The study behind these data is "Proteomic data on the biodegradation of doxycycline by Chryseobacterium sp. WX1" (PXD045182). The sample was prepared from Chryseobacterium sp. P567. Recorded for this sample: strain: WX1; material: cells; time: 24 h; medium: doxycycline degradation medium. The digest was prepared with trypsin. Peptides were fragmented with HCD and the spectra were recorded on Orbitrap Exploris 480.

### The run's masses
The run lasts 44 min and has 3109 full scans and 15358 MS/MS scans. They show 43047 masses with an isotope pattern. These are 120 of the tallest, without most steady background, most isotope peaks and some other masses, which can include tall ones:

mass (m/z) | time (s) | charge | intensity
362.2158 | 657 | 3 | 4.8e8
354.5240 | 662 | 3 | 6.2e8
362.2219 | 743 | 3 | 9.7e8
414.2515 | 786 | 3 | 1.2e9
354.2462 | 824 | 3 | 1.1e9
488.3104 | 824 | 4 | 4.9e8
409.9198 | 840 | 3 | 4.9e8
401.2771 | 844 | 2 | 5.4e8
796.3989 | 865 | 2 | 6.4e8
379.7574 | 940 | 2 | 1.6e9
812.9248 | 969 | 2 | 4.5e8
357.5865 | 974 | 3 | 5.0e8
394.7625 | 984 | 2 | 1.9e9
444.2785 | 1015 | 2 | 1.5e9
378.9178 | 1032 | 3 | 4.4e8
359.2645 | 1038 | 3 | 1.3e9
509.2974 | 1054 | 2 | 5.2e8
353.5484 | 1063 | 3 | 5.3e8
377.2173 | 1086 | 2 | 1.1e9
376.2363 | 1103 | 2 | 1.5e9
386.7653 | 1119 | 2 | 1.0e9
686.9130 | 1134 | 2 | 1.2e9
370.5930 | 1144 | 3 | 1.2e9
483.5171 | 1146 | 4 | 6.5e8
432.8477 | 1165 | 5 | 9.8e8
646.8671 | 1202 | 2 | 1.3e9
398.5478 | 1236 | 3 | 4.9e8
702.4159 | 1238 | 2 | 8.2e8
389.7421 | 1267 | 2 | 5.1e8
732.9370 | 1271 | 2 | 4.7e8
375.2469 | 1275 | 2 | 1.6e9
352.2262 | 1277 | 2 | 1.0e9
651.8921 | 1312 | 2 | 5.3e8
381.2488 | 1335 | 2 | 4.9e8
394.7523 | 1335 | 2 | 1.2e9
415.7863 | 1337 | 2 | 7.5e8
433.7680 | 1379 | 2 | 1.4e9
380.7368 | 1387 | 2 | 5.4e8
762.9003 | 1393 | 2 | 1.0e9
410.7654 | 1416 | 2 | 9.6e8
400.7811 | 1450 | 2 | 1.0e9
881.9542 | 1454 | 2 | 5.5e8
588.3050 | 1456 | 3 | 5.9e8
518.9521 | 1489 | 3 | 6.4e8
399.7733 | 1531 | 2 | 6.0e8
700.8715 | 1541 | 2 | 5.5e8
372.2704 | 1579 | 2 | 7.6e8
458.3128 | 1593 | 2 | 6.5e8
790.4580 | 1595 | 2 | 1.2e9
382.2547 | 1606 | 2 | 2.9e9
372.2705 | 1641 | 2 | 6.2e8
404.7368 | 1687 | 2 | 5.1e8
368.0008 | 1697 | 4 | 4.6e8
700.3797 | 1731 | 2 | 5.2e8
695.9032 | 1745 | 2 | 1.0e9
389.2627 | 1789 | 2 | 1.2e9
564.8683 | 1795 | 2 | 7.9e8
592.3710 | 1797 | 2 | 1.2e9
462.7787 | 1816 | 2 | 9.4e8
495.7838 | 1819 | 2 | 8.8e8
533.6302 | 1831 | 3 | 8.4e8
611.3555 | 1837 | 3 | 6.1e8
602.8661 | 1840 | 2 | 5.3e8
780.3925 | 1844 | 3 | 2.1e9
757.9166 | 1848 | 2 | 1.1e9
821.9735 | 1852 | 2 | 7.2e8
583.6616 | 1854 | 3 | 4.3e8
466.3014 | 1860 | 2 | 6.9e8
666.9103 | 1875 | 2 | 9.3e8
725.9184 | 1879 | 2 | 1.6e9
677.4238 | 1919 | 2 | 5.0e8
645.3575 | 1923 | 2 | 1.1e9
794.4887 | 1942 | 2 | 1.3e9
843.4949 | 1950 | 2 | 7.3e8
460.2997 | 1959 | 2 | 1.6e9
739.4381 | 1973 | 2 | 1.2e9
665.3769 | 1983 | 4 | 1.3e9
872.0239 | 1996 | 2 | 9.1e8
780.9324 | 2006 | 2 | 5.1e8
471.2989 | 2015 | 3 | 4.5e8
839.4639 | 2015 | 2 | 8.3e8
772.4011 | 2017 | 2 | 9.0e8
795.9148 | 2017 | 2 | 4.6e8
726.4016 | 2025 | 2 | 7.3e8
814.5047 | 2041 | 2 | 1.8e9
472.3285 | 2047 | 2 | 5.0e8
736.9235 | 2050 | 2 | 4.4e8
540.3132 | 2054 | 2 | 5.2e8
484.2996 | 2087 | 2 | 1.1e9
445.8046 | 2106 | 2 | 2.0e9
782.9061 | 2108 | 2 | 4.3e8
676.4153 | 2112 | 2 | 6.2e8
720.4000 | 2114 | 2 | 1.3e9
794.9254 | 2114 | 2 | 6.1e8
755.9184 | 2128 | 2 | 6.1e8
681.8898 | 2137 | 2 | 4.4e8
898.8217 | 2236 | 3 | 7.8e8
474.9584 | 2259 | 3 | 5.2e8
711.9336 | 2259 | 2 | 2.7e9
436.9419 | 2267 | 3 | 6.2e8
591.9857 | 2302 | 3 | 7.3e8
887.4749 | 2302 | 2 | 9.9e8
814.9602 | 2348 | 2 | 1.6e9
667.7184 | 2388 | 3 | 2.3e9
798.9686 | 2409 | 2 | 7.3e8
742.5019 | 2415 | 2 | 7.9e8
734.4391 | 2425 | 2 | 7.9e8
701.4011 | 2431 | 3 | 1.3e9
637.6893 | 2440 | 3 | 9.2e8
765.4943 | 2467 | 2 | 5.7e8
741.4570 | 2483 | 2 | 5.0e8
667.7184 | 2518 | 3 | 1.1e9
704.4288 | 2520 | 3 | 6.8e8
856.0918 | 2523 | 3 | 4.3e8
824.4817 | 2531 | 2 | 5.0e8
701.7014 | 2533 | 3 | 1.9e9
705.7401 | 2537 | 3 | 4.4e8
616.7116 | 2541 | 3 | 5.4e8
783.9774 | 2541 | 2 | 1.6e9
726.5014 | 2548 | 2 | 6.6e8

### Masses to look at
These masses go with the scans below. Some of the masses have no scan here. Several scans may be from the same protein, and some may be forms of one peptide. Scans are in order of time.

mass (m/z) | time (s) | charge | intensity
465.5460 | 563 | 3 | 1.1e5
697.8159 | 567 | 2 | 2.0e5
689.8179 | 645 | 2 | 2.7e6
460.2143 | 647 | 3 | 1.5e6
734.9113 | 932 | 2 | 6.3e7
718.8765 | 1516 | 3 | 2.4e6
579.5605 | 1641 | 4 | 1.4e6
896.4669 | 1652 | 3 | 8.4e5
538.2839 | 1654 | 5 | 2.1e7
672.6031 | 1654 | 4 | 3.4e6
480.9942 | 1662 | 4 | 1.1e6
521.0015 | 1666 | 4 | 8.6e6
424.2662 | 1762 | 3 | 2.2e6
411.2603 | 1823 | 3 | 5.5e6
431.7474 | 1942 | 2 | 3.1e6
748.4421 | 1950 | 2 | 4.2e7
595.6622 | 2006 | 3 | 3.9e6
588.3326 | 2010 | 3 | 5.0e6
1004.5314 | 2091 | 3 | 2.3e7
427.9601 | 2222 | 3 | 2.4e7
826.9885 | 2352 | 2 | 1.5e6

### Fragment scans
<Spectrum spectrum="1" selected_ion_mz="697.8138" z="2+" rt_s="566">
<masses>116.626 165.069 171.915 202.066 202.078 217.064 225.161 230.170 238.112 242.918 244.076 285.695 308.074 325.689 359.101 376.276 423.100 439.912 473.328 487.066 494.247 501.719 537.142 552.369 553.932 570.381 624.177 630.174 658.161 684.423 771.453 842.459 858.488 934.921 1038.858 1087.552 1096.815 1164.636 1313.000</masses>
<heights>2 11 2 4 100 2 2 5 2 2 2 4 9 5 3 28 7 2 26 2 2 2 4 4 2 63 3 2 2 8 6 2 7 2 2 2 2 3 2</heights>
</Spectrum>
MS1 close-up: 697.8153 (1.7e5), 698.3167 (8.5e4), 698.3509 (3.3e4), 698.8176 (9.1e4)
Peak labels:
| m/z | ion |
|---|---|
| 376.276 | y1 |
| 473.328 | y2 |
| 570.381 | y3 |
| 684.423 | y4 |
| 771.453 | y5 |
| 858.488 | y6 |
| 1087.552 | y8 |
| 308.074 | b2 |
| 423.100 | b3 |
| 537.142 | b4 |
| 624.177 | b5 |
| 552.369 | y3-H2O |
| 244.076 | b2-CH4SO |
| 359.101 | b3-CH4SO |
| 230.170 | whole tag |
Rank 1: M(ox)C(cam)DNSSNPPK(tmt)
Reliability: 99%
From: DNA helicase RecQ (recQ, A0A5R9PSX4, Chryseobacterium indologenes)

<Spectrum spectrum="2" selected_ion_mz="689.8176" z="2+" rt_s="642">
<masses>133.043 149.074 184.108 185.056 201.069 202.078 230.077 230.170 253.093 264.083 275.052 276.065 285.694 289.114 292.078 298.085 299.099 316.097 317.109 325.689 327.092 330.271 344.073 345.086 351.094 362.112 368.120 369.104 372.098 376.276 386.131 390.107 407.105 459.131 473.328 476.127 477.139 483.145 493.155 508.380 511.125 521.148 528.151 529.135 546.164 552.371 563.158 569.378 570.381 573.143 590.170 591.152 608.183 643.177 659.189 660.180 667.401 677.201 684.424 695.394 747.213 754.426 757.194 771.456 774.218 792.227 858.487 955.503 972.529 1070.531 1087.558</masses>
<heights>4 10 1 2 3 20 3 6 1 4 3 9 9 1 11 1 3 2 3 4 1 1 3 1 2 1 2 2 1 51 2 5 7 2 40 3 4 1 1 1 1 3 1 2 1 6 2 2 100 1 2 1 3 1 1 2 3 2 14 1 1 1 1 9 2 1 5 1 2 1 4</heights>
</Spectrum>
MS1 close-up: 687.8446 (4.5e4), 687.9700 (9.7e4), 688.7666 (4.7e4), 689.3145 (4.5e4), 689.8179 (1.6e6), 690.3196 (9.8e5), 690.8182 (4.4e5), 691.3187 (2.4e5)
Against scan 1, this peptide measures about 15.99 Da lighter. The peaks in common include that scan's y1, y2, y3, y4, y5, y6 and y8. Shifted by that mass: scan 1's b2 to 292.078, b3 to 407.105, b4 to 521.148, b5 to 608.183.
Peak labels:
| m/z | ion |
|---|---|
| 376.276 | y1 |
| 473.328 | y2 |
| 570.381 | y3 |
| 684.424 | y4 |
| 771.456 | y5 |
| 858.487 | y6 |
| 972.529 | y7 |
| 1087.558 | y8 |
| 292.078 | b2 |
| 407.105 | b3 |
| 521.148 | b4 |
| 608.183 | b5 |
| 552.371 | y3-H2O |
| 667.401 | y4-NH3 |
| 754.426 | y5-NH3 |
| 955.503 | y7-NH3 |
| 1070.531 | y8-NH3 |
| 590.170 | b5-H2O |
| 591.152 | b5-NH3 |
| 677.201 | b6-H2O |
| 792.227 | b7-NH3 |
| 264.083 | a2 |
| 493.155 | a4 |
| 230.077 | int(DN) |
| 276.065 | int(C(cam)D) |
| 289.114 | int(NSS) |
| 299.099 | int(DNS-H2O) |
| 317.109 | int(DNS) |
| 390.107 | int(C(cam)DN) |
| 477.139 | int(C(cam)DNS) |
| 133.043 | imm(C(cam)) |
| 230.170 | whole tag |
Rank 1: MC(cam)DNSSNPPK(tmt)
Reliability: 99%
From: DNA helicase RecQ (recQ, A0A5R9PSX4, Chryseobacterium indologenes)

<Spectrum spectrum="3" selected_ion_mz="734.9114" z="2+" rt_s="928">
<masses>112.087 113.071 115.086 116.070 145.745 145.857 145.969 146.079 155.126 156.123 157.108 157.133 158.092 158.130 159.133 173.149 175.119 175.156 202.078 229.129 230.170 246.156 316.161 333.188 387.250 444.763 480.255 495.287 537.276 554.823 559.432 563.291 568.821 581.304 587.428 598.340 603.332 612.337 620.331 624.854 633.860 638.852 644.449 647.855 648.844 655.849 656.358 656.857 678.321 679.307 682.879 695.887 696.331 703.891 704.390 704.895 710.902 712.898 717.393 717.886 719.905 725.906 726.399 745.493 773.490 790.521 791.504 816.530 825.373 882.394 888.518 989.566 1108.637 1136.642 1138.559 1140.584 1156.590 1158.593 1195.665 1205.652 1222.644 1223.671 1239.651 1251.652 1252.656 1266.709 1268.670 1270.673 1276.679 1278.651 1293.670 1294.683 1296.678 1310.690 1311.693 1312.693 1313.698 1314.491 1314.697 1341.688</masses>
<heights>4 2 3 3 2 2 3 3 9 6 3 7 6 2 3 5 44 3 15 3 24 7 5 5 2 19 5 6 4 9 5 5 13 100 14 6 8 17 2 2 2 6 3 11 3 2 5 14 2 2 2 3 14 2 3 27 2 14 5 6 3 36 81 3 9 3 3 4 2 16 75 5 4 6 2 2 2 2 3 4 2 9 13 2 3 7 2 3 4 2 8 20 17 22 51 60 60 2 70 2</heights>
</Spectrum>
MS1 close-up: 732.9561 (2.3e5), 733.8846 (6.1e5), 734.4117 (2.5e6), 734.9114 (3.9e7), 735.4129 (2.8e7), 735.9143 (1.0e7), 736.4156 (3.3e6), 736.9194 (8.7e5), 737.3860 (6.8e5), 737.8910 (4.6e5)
Peak labels:
| m/z | ion |
|---|---|
| 175.119 | y1 |
| 246.156 | y2 |
| 333.188 | y3 |
| 480.255 | y4 |
| 581.304 | y5 |
| 696.331 | y6 |
| 825.373 | y7 |
| 882.394 | y8 |
| 587.428 | b1 |
| 644.449 | b2 |
| 773.490 | b3 |
| 888.518 | b4 |
| 444.763 | b4++ |
| 989.566 | b5 |
| 495.287 | b5++ |
| 1136.642 | b6 |
| 568.821 | b6++ |
| 1223.671 | b7 |
| 612.337 | b7++ |
| 647.855 | b8++ |
| 157.108 | y1-H2O |
| 158.092 | y1-NH3 |
| 229.129 | y2-NH3 |
| 316.161 | y3-NH3 |
| 563.291 | y5-H2O |
| 678.321 | y6-H2O |
| 679.307 | y6-NH3 |
| 1205.652 | b7-H2O |
| 603.332 | b7-H2O++ |
| 638.852 | b8-H2O++ |
| 559.432 | a1 |
| 745.493 | a3 |
| 1108.637 | a6 |
| 1195.665 | a7 |
| 725.906 | p-H2O++ |
| 726.399 | p-NH3++ |
| 112.087 | imm(R-NH3) |
| 230.170 | whole tag |
Rank 1: (tmt)-K(tmt)GEDTFSAR
Reliability: 99%
From: Fructose-bisphosphate aldolase (fbaA, A0A411DRX4, Chryseobacterium indologenes)

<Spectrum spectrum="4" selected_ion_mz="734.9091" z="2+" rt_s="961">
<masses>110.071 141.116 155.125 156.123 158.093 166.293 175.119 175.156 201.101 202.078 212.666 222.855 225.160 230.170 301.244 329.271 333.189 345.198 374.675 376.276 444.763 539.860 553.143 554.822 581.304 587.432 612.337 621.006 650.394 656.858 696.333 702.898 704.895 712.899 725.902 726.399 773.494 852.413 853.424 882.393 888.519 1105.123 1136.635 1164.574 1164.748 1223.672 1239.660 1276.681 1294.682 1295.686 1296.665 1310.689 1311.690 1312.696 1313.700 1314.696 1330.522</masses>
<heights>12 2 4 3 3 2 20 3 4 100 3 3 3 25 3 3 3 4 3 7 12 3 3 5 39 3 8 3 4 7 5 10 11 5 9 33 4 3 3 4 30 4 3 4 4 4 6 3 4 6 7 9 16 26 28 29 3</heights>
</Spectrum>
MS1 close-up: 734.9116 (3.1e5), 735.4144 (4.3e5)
The same precursor as scan 3. Shared peaks include scan 3's b6, b7, b7++, y1, y3, y5, y6 and y8.
Peak labels:
| m/z | ion |
|---|---|
| 175.119 | y1 |
| 333.189 | y3 |
| 581.304 | y5 |
| 696.333 | y6 |
| 882.393 | y8 |
| 587.432 | b1 |
| 773.494 | b3 |
| 888.519 | b4 |
| 444.763 | b4++ |
| 1136.635 | b6 |
| 1223.672 | b7 |
| 612.337 | b7++ |
| 158.093 | y1-NH3 |
| 1276.681 | b8-H2O |
| 725.902 | p-H2O++ |
| 726.399 | p-NH3++ |
| 230.170 | whole tag |
Rank 1: (tmt)-K(tmt)GEDTFSAR
Reliability: 95%
From: Fructose-bisphosphate aldolase (fbaA, A0A411DRX4, Chryseobacterium indologenes)

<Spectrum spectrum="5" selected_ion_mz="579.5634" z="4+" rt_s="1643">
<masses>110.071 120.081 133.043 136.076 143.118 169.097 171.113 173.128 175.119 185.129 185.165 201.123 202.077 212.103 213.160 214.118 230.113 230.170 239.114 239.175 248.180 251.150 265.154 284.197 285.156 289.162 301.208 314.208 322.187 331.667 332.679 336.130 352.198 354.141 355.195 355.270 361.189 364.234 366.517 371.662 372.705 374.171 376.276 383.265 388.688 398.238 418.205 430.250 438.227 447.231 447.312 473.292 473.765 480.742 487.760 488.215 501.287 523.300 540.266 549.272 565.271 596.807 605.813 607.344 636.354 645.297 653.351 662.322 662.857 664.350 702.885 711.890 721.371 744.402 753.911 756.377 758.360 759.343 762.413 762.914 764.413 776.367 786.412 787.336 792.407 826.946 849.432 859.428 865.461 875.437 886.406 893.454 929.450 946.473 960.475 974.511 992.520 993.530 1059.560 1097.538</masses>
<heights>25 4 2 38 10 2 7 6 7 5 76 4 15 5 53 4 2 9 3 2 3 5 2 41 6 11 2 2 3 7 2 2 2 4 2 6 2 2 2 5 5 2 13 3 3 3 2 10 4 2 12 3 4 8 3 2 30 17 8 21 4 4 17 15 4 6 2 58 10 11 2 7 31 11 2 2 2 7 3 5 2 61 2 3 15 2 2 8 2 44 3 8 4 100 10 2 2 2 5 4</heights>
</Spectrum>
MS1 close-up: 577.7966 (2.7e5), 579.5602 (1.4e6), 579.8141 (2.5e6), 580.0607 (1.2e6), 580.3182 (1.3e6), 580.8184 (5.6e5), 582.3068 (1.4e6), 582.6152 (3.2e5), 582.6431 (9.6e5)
Peak labels:
| m/z | ion |
|---|---|
| 376.276 | y1 |
| 447.312 | y2 |
| 607.344 | y3 |
| 744.402 | y4 |
| 372.705 | y4++ |
| 859.428 | y5 |
| 960.475 | y6 |
| 480.742 | y6++ |
| 1097.538 | y7 |
| 549.272 | y7++ |
| 366.517 | y7+++ |
| 605.813 | y8++ |
| 711.890 | y10++ |
| 762.413 | y11++ |
| 301.208 | b1 |
| 430.250 | b2 |
| 501.287 | b3 |
| 664.350 | b4 |
| 721.371 | b5 |
| 792.407 | b6 |
| 893.454 | b7 |
| 992.520 | b8 |
| 786.412 | b13++ |
| 540.266 | y7-H2O++ |
| 596.807 | y8-H2O++ |
| 653.351 | y9-H2O++ |
| 702.885 | y10-H2O++ |
| 875.437 | b7-H2O |
| 974.511 | b8-H2O |
| 473.292 | a3 |
| 636.354 | a4 |
| 764.413 | a6 |
| 865.461 | a7 |
| 212.103 | int(GAT-H2O) |
| 230.113 | int(GAT) |
| 314.208 | int(TVI) |
| 336.130 | int(HTD-H2O) |
| 352.198 | int(LHT) |
| 354.141 | int(HTD) |
| 364.234 | int(ILH) |
| 110.071 | imm(H) |
| 133.043 | imm(C(cam)) |
| 136.076 | imm(Y) |
| 230.170 | whole tag |
| 762.914 | y11++ iso1 |
| 993.530 | b8 iso1 |
Rank 1: (tmt)-AEAYGATVILHTDHC(cam)AK(tmt)
Reliability: 99%
From: Fructose-bisphosphate aldolase (fbaA, A0A411DRX4, Chryseobacterium indologenes)

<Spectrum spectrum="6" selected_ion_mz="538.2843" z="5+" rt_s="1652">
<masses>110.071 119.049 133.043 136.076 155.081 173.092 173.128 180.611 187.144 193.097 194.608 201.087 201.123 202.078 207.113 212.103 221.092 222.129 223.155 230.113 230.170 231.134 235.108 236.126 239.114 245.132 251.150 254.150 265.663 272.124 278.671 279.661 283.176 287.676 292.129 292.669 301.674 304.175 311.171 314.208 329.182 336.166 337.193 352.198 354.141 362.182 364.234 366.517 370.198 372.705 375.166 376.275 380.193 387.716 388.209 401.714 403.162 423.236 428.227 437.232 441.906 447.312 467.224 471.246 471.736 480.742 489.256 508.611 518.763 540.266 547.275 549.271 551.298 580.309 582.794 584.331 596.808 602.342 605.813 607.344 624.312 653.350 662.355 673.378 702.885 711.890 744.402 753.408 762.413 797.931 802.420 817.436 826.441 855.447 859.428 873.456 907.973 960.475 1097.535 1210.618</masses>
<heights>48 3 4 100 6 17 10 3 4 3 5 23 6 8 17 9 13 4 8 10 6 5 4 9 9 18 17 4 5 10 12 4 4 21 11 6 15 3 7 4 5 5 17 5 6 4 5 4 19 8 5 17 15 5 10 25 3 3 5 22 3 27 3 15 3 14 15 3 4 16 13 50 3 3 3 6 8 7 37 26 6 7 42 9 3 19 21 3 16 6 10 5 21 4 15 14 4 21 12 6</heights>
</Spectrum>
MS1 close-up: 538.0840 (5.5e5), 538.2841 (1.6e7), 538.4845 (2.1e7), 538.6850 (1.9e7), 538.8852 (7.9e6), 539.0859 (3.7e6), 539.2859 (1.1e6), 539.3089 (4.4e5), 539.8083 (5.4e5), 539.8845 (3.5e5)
Compared with scan 5, the neutral mass is about 372.16 Da heavier. Shared peaks include scan 5's y6, y6++, y7, y7++, y7+++, y8++, y10++ and y11++. Moved by the same mass: scan 5's b1 to 673.378 (b6 here), b2 to 802.420 (b7 here), b3 to 873.456 (b8 here).
Peak labels:
| m/z | ion |
|---|---|
| 376.275 | y1 |
| 447.312 | y2 |
| 607.344 | y3 |
| 304.175 | y3++ |
| 744.402 | y4 |
| 372.705 | y4++ |
| 859.428 | y5 |
| 960.475 | y6 |
| 480.742 | y6++ |
| 1097.535 | y7 |
| 549.271 | y7++ |
| 366.517 | y7+++ |
| 1210.618 | y8 |
| 605.813 | y8++ |
| 662.355 | y9++ |
| 441.906 | y9+++ |
| 711.890 | y10++ |
| 762.413 | y11++ |
| 508.611 | y11+++ |
| 797.931 | y12++ |
| 826.441 | y13++ |
| 551.298 | y13+++ |
| 907.973 | y14++ |
| 251.150 | b2 |
| 388.209 | b3 |
| 194.608 | b3++ |
| 489.256 | b4 |
| 245.132 | b4++ |
| 602.342 | b5 |
| 301.674 | b5++ |
| 673.378 | b6 |
| 337.193 | b6++ |
| 802.420 | b7 |
| 401.714 | b7++ |
| 873.456 | b8 |
| 437.232 | b8++ |
| 518.763 | b9++ |
| 547.275 | b10++ |
| 582.794 | b11++ |
| 471.736 | y6-H2O++ |
| 540.266 | y7-H2O++ |
| 596.808 | y8-H2O++ |
| 653.350 | y9-H2O++ |
| 702.885 | y10-H2O++ |
| 753.408 | y11-H2O++ |
| 817.436 | y13-H2O++ |
| 370.198 | b3-H2O |
| 471.246 | b4-H2O |
| 236.126 | b4-H2O++ |
| 584.331 | b5-H2O |
| 292.669 | b5-H2O++ |
| 855.447 | b8-H2O |
| 428.227 | b8-H2O++ |
| 624.312 | b12-H2O++ |
| 223.155 | a2 |
| 155.081 | int(AT-H2O) |
| 173.092 | int(AT) |
| 173.128 | int(TV-CO) |
| 193.097 | int(YG-CO) |
| 201.087 | int(AE) |
| 201.123 | int(TV) |
| 207.113 | int(AY-CO) |
| 212.103 | int(GAT-H2O) |
| 221.092 | int(YG) |
| 230.113 | int(GAT) |
| 235.108 | int(AY) |
| 239.114 | int(HT) |
| 272.124 | int(AEA) |
| 292.129 | int(AYG) |
| 314.208 | int(TVI) |
| 329.182 | int(GATV) |
| 352.198 | int(IHT) |
| 354.141 | int(HTD) |
| 364.234 | int(ILH) |
| 423.236 | int(HTLA) |
| 467.224 | int(LHTD) |
| 110.071 | imm(H) |
| 133.043 | imm(C(cam)) |
| 136.076 | imm(Y) |
| 230.170 | whole tag |
Rank 1: HIHTLAEAYGATVILHTDHC(cam)AK(tmt)
Reliability: 99%
From: Fructose-bisphosphate aldolase (fbaA, A0A411DRX4, Chryseobacterium indologenes)

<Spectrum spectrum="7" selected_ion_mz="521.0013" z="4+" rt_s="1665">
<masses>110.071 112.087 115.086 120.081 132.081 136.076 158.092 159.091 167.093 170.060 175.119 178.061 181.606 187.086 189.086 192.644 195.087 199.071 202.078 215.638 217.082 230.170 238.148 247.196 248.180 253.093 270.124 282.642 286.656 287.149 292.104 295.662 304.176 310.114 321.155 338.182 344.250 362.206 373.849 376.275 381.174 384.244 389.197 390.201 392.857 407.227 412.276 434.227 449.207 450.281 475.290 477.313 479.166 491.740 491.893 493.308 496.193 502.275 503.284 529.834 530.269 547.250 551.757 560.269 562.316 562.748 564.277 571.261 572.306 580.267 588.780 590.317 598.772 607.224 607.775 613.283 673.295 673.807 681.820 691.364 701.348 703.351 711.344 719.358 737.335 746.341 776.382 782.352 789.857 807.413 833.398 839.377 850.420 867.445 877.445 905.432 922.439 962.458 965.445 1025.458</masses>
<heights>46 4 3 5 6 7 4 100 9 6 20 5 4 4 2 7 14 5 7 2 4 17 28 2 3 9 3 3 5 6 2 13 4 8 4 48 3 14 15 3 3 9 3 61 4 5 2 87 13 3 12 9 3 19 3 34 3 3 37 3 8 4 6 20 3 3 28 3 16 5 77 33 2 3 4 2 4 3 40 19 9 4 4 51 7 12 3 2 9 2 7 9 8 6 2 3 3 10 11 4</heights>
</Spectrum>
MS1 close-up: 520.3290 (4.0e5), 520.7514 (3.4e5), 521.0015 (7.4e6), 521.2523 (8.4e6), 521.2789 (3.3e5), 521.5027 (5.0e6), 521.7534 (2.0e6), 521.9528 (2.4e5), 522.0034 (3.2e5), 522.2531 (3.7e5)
Peak labels:
| m/z | ion |
|---|---|
| 175.119 | y1 |
| 338.182 | y2 |
| 564.277 | y4 |
| 282.642 | y4++ |
| 867.445 | y6 |
| 434.227 | y6++ |
| 491.740 | y7++ |
| 560.269 | y8++ |
| 373.849 | y8+++ |
| 588.780 | y9++ |
| 392.857 | y9+++ |
| 681.820 | y10++ |
| 746.341 | y11++ |
| 789.857 | y12++ |
| 390.201 | b1 |
| 503.284 | b2 |
| 590.317 | b3 |
| 719.358 | b4 |
| 905.432 | b5 |
| 962.458 | b6 |
| 607.775 | b8++ |
| 158.092 | y1-NH3 |
| 321.155 | y2-NH3 |
| 547.250 | y4-NH3 |
| 703.351 | y5-NH3 |
| 850.420 | y6-NH3 |
| 965.445 | y7-NH3 |
| 551.757 | y8-NH3++ |
| 580.267 | y9-NH3++ |
| 737.335 | y11-H2O++ |
| 572.306 | b3-H2O |
| 701.348 | b4-H2O |
| 598.772 | b8-H2O++ |
| 362.206 | a1 |
| 475.290 | a2 |
| 562.316 | a3 |
| 691.364 | a4 |
| 877.445 | a5 |
| 167.093 | int(GH-CO) |
| 189.086 | int(SE-CO) |
| 195.087 | int(GH) |
| 199.071 | int(SE-H2O) |
| 217.082 | int(SE) |
| 253.093 | int(HD) |
| 304.176 | int(FR) |
| 310.114 | int(GHD) |
| 496.193 | int(WGHD) |
| 530.269 | int(FRPE) |
| 110.071 | imm(H) |
| 112.087 | imm(R-NH3) |
| 120.081 | imm(F) |
| 136.076 | imm(Y) |
| 159.091 | imm(W) |
| 230.170 | whole tag |
Rank 1: (tmt)-C(cam)ISEWGHDFRPEYR
Reliability: 99%
From: DNA helicase RecQ (recQ, A0A5R9PSX4, Chryseobacterium indologenes)

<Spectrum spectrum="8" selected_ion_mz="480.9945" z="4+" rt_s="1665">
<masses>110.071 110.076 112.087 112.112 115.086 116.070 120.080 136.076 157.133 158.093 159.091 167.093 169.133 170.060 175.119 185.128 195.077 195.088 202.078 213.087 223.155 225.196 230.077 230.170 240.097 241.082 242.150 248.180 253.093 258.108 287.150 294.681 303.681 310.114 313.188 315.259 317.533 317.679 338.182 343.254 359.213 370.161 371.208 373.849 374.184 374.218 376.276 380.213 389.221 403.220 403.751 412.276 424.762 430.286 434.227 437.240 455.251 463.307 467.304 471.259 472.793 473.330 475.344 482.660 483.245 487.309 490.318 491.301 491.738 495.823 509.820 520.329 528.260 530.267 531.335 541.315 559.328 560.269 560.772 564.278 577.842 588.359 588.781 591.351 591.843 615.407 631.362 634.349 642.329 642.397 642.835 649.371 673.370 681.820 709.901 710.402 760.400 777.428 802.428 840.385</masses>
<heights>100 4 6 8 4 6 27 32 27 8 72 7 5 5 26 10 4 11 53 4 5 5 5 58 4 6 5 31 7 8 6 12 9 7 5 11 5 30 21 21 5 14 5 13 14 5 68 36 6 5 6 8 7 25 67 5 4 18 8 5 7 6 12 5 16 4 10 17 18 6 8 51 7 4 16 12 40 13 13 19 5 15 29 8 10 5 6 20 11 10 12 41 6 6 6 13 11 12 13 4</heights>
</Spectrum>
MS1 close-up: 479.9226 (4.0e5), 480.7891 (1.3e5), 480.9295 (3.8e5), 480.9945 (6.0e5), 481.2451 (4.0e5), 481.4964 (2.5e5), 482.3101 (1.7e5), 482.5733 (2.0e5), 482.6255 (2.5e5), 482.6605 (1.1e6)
Relative to scan 7, the neutral mass is about 160.03 Da lighter. Recurring here: that scan's y2, y4, y6++, y7++, y8++, y8+++, y9++ and y10++. Shifted by that mass: scan 7's b2 to 343.254 (b1 here), b3 to 430.286 (b2 here), b4 to 559.328 (b3 here), b6 to 802.428 (b5 here).
Peak labels:
| m/z | ion |
|---|---|
| 175.119 | y1 |
| 338.182 | y2 |
| 564.278 | y4 |
| 434.227 | y6++ |
| 491.738 | y7++ |
| 560.269 | y8++ |
| 373.849 | y8+++ |
| 588.781 | y9++ |
| 681.820 | y10++ |
| 343.254 | b1 |
| 430.286 | b2 |
| 559.328 | b3 |
| 802.428 | b5 |
| 158.093 | y1-NH3 |
| 412.276 | b2-H2O |
| 541.315 | b3-H2O |
| 315.259 | a1 |
| 531.335 | a3 |
| 310.114 | int(GHD) |
| 110.071 | imm(H) |
| 112.087 | imm(R-NH3) |
| 120.080 | imm(F) |
| 136.076 | imm(Y) |
| 159.091 | imm(W) |
| 230.170 | whole tag |
| 374.184 | y8+++ iso1 |
| 560.772 | y8++ iso1 |
Rank 1: (tmt)-ISEWGHDFRPEYR
Reliability: 99%
From: DNA helicase RecQ (recQ, A0A5R9PSX4, Chryseobacterium indologenes)

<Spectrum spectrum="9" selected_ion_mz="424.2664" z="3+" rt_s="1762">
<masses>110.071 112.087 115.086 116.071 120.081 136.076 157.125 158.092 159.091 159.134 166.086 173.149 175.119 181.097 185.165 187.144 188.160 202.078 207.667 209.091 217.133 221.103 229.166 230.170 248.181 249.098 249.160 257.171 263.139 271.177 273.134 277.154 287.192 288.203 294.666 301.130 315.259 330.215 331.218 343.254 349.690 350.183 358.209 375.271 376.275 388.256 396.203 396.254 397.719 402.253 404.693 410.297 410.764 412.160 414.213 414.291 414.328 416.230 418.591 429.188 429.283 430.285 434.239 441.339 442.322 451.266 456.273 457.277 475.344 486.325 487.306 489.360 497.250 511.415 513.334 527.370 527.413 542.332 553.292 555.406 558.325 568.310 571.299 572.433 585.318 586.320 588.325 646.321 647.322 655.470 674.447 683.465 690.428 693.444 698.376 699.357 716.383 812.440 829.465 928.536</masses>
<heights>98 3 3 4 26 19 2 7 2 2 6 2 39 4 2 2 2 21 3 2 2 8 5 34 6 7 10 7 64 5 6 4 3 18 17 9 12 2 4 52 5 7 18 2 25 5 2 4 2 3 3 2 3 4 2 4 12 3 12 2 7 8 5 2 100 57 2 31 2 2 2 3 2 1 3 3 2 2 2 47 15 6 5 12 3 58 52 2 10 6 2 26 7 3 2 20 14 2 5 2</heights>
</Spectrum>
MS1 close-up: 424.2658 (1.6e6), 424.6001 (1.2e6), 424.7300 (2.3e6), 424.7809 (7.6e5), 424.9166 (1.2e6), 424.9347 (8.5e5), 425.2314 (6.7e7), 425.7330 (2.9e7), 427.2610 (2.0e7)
Peak labels:
| m/z | ion |
|---|---|
| 175.119 | y1 |
| 288.203 | y2 |
| 451.266 | y3 |
| 588.325 | y4 |
| 294.666 | y4++ |
| 716.383 | y5 |
| 829.465 | y6 |
| 928.536 | y7 |
| 343.254 | b1 |
| 442.322 | b2 |
| 555.406 | b3 |
| 683.465 | b4 |
| 410.764 | b5++ |
| 158.092 | y1-NH3 |
| 271.177 | y2-NH3 |
| 434.239 | y3-NH3 |
| 571.299 | y4-NH3 |
| 699.357 | y5-NH3 |
| 350.183 | y5-NH3++ |
| 812.440 | y6-NH3 |
| 402.253 | b5-NH3++ |
| 315.259 | a1 |
| 414.328 | a2 |
| 527.413 | a3 |
| 655.470 | a4 |
| 418.591 | p-NH3+++ |
| 249.160 | int(YI-CO) |
| 273.134 | int(HY-CO) |
| 277.154 | int(YI) |
| 301.130 | int(HY) |
| 414.213 | int(HYI) |
| 429.188 | int(QHY) |
| 110.071 | imm(H) |
| 112.087 | imm(R-NH3) |
| 136.076 | imm(Y) |
| 230.170 | whole tag |
Rank 1: (tmt)-LVLQHYIR
Reliability: 99%
From: DNA-binding response regulator (EG352_15545, A0AAD1DX65, Chryseobacterium indologenes)

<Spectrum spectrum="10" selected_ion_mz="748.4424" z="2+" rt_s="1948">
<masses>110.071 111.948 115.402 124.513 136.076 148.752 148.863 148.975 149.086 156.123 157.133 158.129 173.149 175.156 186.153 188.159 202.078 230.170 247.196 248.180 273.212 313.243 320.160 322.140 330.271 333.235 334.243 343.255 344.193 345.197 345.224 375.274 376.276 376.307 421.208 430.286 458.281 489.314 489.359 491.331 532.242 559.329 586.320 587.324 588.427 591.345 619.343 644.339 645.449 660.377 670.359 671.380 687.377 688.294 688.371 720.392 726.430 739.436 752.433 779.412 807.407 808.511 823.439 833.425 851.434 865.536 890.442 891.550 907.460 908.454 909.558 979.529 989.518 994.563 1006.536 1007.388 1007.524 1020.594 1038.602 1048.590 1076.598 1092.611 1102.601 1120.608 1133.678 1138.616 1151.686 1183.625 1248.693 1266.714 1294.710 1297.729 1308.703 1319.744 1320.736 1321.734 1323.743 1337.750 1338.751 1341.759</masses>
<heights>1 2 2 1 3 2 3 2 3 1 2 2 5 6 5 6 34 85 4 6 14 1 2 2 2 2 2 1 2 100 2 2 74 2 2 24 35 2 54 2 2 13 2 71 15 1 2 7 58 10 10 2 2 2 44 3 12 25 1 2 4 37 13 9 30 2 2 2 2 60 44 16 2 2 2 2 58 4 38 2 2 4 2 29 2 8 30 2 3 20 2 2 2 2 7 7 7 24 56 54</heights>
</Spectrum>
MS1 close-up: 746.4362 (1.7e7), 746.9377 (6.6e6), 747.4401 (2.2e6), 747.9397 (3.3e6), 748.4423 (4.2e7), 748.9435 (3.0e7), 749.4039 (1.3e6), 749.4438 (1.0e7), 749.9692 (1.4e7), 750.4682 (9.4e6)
Peak labels:
| m/z | ion |
|---|---|
| 376.276 | y1 |
| 489.359 | y2 |
| 588.427 | y3 |
| 645.449 | y4 |
| 808.511 | y5 |
| 909.558 | y6 |
| 1038.602 | y7 |
| 1151.686 | y8 |
| 345.197 | b1 |
| 458.281 | b2 |
| 587.324 | b3 |
| 688.371 | b4 |
| 851.434 | b5 |
| 908.454 | b6 |
| 1007.524 | b7 |
| 1120.608 | b8 |
| 891.550 | y6-H2O |
| 1020.594 | y7-H2O |
| 1133.678 | y8-H2O |
| 670.359 | b4-H2O |
| 833.425 | b5-H2O |
| 890.442 | b6-H2O |
| 989.518 | b7-H2O |
| 1102.601 | b8-H2O |
| 430.286 | a2 |
| 559.329 | a3 |
| 660.377 | a4 |
| 823.439 | a5 |
| 979.529 | a7 |
| 1092.611 | a8 |
| 739.436 | p-H2O++ |
| 320.160 | int(YGV) |
| 322.140 | int(TYG) |
| 421.208 | int(TYGV) |
| 136.076 | imm(Y) |
| 230.170 | whole tag |
Rank 1: (tmt)-DIETYGVIK(tmt)
Reliability: 50%
Lower-ranked matches: (tmt)-DIETYGVLK(tmt), probability 50%
From: DNA helicase RecQ (recQ, A0A5R9PSX4, Chryseobacterium indologenes)

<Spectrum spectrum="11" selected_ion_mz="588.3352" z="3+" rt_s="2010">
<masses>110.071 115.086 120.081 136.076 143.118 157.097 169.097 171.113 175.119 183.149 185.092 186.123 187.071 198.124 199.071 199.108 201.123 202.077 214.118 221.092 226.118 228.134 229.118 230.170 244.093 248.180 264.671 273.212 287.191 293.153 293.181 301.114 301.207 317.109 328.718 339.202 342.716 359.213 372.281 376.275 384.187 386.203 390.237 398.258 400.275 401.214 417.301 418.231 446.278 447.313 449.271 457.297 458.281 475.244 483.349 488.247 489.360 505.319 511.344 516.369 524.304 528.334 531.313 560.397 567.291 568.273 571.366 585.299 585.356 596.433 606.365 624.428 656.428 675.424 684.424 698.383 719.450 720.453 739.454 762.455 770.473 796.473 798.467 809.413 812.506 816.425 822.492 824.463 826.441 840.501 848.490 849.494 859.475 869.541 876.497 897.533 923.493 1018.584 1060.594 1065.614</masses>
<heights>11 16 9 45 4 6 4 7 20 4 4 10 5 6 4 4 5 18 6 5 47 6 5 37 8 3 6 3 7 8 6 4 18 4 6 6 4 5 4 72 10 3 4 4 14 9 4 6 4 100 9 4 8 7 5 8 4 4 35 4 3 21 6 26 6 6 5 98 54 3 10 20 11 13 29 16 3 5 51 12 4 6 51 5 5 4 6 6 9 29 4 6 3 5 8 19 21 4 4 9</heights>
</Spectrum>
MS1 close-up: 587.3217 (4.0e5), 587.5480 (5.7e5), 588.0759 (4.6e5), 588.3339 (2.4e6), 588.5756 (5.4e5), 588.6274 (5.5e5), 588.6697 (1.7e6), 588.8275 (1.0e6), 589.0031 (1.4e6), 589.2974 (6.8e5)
Peak labels:
| m/z | ion |
|---|---|
| 175.119 | y1 |
| 401.214 | y3 |
| 488.247 | y4 |
| 585.299 | y5 |
| 293.153 | y5++ |
| 698.383 | y6 |
| 826.441 | y7 |
| 923.493 | y8 |
| 301.207 | b1 |
| 398.258 | b2 |
| 511.344 | b3 |
| 624.428 | b4 |
| 739.454 | b5 |
| 840.501 | b6 |
| 1065.614 | b8 |
| 384.187 | y3-NH3 |
| 567.291 | y5-H2O |
| 568.273 | y5-NH3 |
| 809.413 | y7-NH3 |
| 822.492 | b6-H2O |
| 273.212 | a1 |
| 483.349 | a3 |
| 596.433 | a4 |
| 812.506 | a6 |
| 339.202 | int(PQI) |
| 230.170 | whole tag |
Rank 1: (tmt)-APILDTPQIPSPER
Reliability: 99%
From: Phosphoribosyl-ATP pyrophosphohydrolase (EU348_10940, A0A411DN02, Chryseobacterium indologenes)

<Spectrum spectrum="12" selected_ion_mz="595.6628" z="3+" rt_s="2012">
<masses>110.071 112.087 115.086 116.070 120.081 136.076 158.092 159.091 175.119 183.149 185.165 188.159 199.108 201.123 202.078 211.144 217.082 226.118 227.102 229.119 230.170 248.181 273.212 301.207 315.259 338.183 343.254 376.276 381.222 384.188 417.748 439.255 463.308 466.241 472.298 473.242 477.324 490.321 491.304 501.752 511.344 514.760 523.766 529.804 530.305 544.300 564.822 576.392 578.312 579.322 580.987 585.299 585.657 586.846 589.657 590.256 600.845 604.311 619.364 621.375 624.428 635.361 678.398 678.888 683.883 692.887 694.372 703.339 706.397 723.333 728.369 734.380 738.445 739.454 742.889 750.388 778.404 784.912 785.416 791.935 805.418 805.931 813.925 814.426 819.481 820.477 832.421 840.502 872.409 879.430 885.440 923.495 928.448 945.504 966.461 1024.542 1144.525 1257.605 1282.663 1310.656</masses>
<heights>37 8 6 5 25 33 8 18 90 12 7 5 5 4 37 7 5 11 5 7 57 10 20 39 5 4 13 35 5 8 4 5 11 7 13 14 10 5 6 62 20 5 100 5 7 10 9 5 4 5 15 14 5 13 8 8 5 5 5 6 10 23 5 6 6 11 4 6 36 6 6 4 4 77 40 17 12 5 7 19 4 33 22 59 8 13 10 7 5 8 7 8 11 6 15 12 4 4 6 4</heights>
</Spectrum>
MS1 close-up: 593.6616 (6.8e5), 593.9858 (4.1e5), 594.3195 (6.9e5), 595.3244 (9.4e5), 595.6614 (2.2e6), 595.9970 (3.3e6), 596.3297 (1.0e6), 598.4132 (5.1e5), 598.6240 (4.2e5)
Peak labels: nothing assigned
Rank 1: no peptide assigned

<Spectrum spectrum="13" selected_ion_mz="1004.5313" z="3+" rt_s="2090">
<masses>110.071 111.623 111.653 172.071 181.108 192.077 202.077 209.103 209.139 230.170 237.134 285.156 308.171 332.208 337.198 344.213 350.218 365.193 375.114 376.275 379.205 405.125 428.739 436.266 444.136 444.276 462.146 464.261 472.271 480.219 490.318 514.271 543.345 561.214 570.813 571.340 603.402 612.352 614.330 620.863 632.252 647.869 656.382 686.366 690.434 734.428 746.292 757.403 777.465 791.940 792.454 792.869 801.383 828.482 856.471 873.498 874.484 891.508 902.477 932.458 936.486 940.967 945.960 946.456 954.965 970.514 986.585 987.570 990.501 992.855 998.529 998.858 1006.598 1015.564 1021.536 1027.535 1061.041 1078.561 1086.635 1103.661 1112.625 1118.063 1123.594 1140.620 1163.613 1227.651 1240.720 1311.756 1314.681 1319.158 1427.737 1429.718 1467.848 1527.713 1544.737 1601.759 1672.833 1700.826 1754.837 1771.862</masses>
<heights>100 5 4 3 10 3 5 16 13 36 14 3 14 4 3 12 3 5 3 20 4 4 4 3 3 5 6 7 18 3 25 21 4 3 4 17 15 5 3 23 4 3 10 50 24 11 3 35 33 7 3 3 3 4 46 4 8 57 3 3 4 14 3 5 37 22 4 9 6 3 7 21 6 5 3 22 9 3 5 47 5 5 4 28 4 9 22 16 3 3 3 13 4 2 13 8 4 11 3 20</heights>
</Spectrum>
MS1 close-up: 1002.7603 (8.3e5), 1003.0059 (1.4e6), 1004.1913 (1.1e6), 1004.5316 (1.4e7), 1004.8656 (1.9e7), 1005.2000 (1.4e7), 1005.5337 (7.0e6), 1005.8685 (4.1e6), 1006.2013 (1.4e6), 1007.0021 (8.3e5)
Peak labels:
| m/z | ion |
|---|---|
| 376.275 | y1 |
| 490.318 | y2 |
| 603.402 | y3 |
| 690.434 | y4 |
| 777.465 | y5 |
| 891.508 | y6 |
| 1103.661 | y8 |
| 1240.720 | y9 |
| 620.863 | y9++ |
| 1311.756 | y10 |
| 656.382 | y10++ |
| 1467.848 | y12 |
| 734.428 | y12++ |
| 791.940 | y13++ |
| 936.486 | y16++ |
| 1021.536 | y18++ |
| 1078.561 | y19++ |
| 1163.613 | y21++ |
| 344.213 | b1 |
| 472.271 | b2 |
| 571.340 | b3 |
| 686.366 | b4 |
| 757.403 | b5 |
| 856.471 | b6 |
| 970.514 | b7 |
| 1027.535 | b8 |
| 1140.620 | b9 |
| 1227.651 | b10 |
| 1314.681 | b11 |
| 1429.718 | b12 |
| 1544.737 | b13 |
| 1601.759 | b14 |
| 1700.826 | b15 |
| 1771.862 | b16 |
| 954.965 | b17++ |
| 1061.041 | b19++ |
| 1118.063 | b20++ |
| 873.498 | y6-H2O |
| 874.484 | y6-NH3 |
| 986.585 | y7-H2O |
| 987.570 | y7-NH3 |
| 1086.635 | y8-NH3 |
| 612.352 | y9-NH3++ |
| 647.869 | y10-NH3++ |
| 1123.594 | b9-NH3 |
| 1527.713 | b13-NH3 |
| 1754.837 | b16-NH3 |
| 945.960 | b17-H2O++ |
| 946.456 | b17-NH3++ |
| 444.276 | a2 |
| 543.345 | a3 |
| 828.482 | a6 |
| 1112.625 | a9 |
| 1672.833 | a15 |
| 998.529 | p-H2O+++ |
| 998.858 | p-NH3+++ |
| 172.071 | int(NG) |
| 181.108 | int(AH-CO) |
| 209.103 | int(AH) |
| 209.139 | int(HV-CO) |
| 237.134 | int(HV) |
| 285.156 | int(AVN) |
| 308.171 | int(VAH) |
| 350.218 | int(HVL) |
| 365.193 | int(GVAH) |
| 375.114 | int(SDDG) |
| 405.125 | int(SSDD) |
| 464.261 | int(HVLN) |
| 110.071 | imm(H) |
| 230.170 | whole tag |
Rank 1: (tmt)-NQVDAVNGLSSDDGVAHVLNSSLNK(tmt)
Reliability: 99%
From: DNA helicase RecQ (recQ, A0A5R9PSX4, Chryseobacterium indologenes)

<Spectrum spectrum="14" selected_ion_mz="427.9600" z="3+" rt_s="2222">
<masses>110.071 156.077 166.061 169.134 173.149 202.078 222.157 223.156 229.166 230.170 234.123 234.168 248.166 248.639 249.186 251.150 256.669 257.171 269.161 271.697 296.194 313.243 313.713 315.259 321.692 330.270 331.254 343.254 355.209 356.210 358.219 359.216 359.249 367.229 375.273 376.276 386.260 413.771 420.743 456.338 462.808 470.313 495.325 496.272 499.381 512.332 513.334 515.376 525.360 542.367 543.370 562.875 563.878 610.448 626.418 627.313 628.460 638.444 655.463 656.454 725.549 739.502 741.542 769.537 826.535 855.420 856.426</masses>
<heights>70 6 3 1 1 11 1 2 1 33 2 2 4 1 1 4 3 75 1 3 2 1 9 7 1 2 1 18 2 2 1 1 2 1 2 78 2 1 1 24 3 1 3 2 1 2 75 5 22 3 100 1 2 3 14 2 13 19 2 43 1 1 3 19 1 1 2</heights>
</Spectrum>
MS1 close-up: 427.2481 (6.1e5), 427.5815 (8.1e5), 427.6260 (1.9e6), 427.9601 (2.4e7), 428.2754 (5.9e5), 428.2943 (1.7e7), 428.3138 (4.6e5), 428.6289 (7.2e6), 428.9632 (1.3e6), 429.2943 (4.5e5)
Peak labels:
| m/z | ion |
|---|---|
| 376.276 | y1 |
| 513.334 | y2 |
| 257.171 | y2++ |
| 626.418 | y3 |
| 313.713 | y3++ |
| 739.502 | y4 |
| 543.370 | b3 |
| 656.454 | b4 |
| 769.537 | b5 |
| 359.249 | y1-NH3 |
| 495.325 | y2-H2O |
| 525.360 | b3-H2O |
| 638.444 | b4-H2O |
| 515.376 | a3 |
| 628.460 | a4 |
| 741.542 | a5 |
| 223.156 | int(LH-CO) |
| 251.150 | int(LH) |
| 110.071 | imm(H) |
| 230.170 | whole tag |
Rank 1: (tmt)-VITLLHK(tmt)
Reliability: 45%
Lower-ranked matches: (tmt)-IVTLLHK(tmt), probability 10%; something unlisted, probability 45%
From: Alpha/beta hydrolase (QX233_22730, A0AAJ1R7R1, Chryseobacterium gambrini), if the peptide is right

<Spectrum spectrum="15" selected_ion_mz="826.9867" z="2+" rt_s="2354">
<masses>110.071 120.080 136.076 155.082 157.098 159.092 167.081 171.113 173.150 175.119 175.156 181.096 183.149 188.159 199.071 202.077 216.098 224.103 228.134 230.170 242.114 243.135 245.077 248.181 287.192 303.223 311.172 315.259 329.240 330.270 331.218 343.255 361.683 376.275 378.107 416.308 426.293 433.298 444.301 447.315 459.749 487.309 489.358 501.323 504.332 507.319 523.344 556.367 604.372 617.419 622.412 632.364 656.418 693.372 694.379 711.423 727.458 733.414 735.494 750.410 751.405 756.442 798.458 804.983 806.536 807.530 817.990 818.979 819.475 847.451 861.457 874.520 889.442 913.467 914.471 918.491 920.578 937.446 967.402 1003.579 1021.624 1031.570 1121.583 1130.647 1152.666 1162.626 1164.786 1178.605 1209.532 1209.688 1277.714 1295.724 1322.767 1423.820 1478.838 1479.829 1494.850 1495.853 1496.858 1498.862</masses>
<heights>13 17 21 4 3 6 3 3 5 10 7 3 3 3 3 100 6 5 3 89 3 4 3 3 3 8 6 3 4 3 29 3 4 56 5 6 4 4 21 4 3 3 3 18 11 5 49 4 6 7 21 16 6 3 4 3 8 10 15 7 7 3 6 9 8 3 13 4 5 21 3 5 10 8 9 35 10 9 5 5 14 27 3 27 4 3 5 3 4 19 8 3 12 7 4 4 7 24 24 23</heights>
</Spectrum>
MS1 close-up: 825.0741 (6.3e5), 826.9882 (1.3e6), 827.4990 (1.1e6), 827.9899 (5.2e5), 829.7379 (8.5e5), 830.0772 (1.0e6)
Peak labels:
| m/z | ion |
|---|---|
| 376.275 | y1 |
| 523.344 | y2 |
| 622.412 | y3 |
| 735.494 | y4 |
| 806.536 | y5 |
| 920.578 | y6 |
| 1021.624 | y7 |
| 1152.666 | y8 |
| 1209.688 | y9 |
| 1322.767 | y10 |
| 331.218 | b1 |
| 444.301 | b2 |
| 501.323 | b3 |
| 632.364 | b4 |
| 733.414 | b5 |
| 847.451 | b6 |
| 918.491 | b7 |
| 1031.570 | b8 |
| 1130.647 | b9 |
| 1277.714 | b10 |
| 426.293 | b2-H2O |
| 303.223 | a1 |
| 416.308 | a2 |
| 604.372 | a4 |
| 1003.579 | a8 |
| 817.990 | p-H2O++ |
| 171.113 | int(LG) |
| 216.098 | int(TN) |
| 120.080 | imm(F) |
| 230.170 | whole tag |
Rank 1: (tmt)-TLGMTNALVFK(tmt)
Reliability: 90%
From: DNA helicase RecQ (recQ, A0A5R9PSX4, Chryseobacterium indologenes)

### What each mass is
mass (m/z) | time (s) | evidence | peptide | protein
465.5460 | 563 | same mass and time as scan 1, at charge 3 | M(ox)C(cam)DNSSNPPK(tmt) | recQ
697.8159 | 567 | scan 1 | M(ox)C(cam)DNSSNPPK(tmt) | recQ
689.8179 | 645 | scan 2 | MC(cam)DNSSNPPK(tmt) | recQ
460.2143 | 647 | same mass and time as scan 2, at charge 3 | MC(cam)DNSSNPPK(tmt) | recQ
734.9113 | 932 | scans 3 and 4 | (tmt)-K(tmt)GEDTFSAR | fbaA
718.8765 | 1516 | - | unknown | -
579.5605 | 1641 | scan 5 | (tmt)-AEAYGATVILHTDHC(cam)AK(tmt) | fbaA
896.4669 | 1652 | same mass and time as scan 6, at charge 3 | HIHTLAEAYGATVILHTDHC(cam)AK(tmt) | fbaA
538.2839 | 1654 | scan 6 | HIHTLAEAYGATVILHTDHC(cam)AK(tmt) | fbaA
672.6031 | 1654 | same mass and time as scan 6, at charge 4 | HIHTLAEAYGATVILHTDHC(cam)AK(tmt) | fbaA
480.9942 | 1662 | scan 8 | (tmt)-ISEWGHDFRPEYR | recQ
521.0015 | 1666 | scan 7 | (tmt)-C(cam)ISEWGHDFRPEYR | recQ
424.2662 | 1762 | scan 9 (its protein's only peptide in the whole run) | (tmt)-LVLQHYIR | DNA-binding response regulator (A0AAD1DX65) (rests on one peptide)
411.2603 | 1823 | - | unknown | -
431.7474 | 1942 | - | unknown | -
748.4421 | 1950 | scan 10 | (tmt)-DIETYGVIK(tmt) (I or L uncertain) | recQ
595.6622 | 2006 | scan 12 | unknown | -
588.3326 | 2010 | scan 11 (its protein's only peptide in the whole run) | (tmt)-APILDTPQIPSPER | Phosphoribosyl-ATP pyrophosphohydrolase (A0A411DN02) (rests on one peptide)
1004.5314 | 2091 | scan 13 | (tmt)-NQVDAVNGLSSDDGVAHVLNSSLNK(tmt) | recQ
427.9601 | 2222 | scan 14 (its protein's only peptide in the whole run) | (tmt)-VITLLHK(tmt) (only a guess) | Alpha/beta hydrolase (A0AAJ1R7R1), if the peptide is right (rests on one peptide)
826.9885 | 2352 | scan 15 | (tmt)-TLGMTNALVFK(tmt) | recQ

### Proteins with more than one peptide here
- Scans 1, 2, 7, 8, 10, 13 and 15: 6 peptides of DNA helicase RecQ (recQ, A0A5R9PSX4, Chryseobacterium indologenes). These scans cover residues 75-99, 148-161, 193-203, 400-409 and 486-494 of its 734 residues.
- Scans 3, 4, 5 and 6: 3 peptides of Fructose-bisphosphate aldolase (fbaA, A0A411DRX4, Chryseobacterium indologenes). These scans cover residues 89-110 and 333-341 of its 356 residues.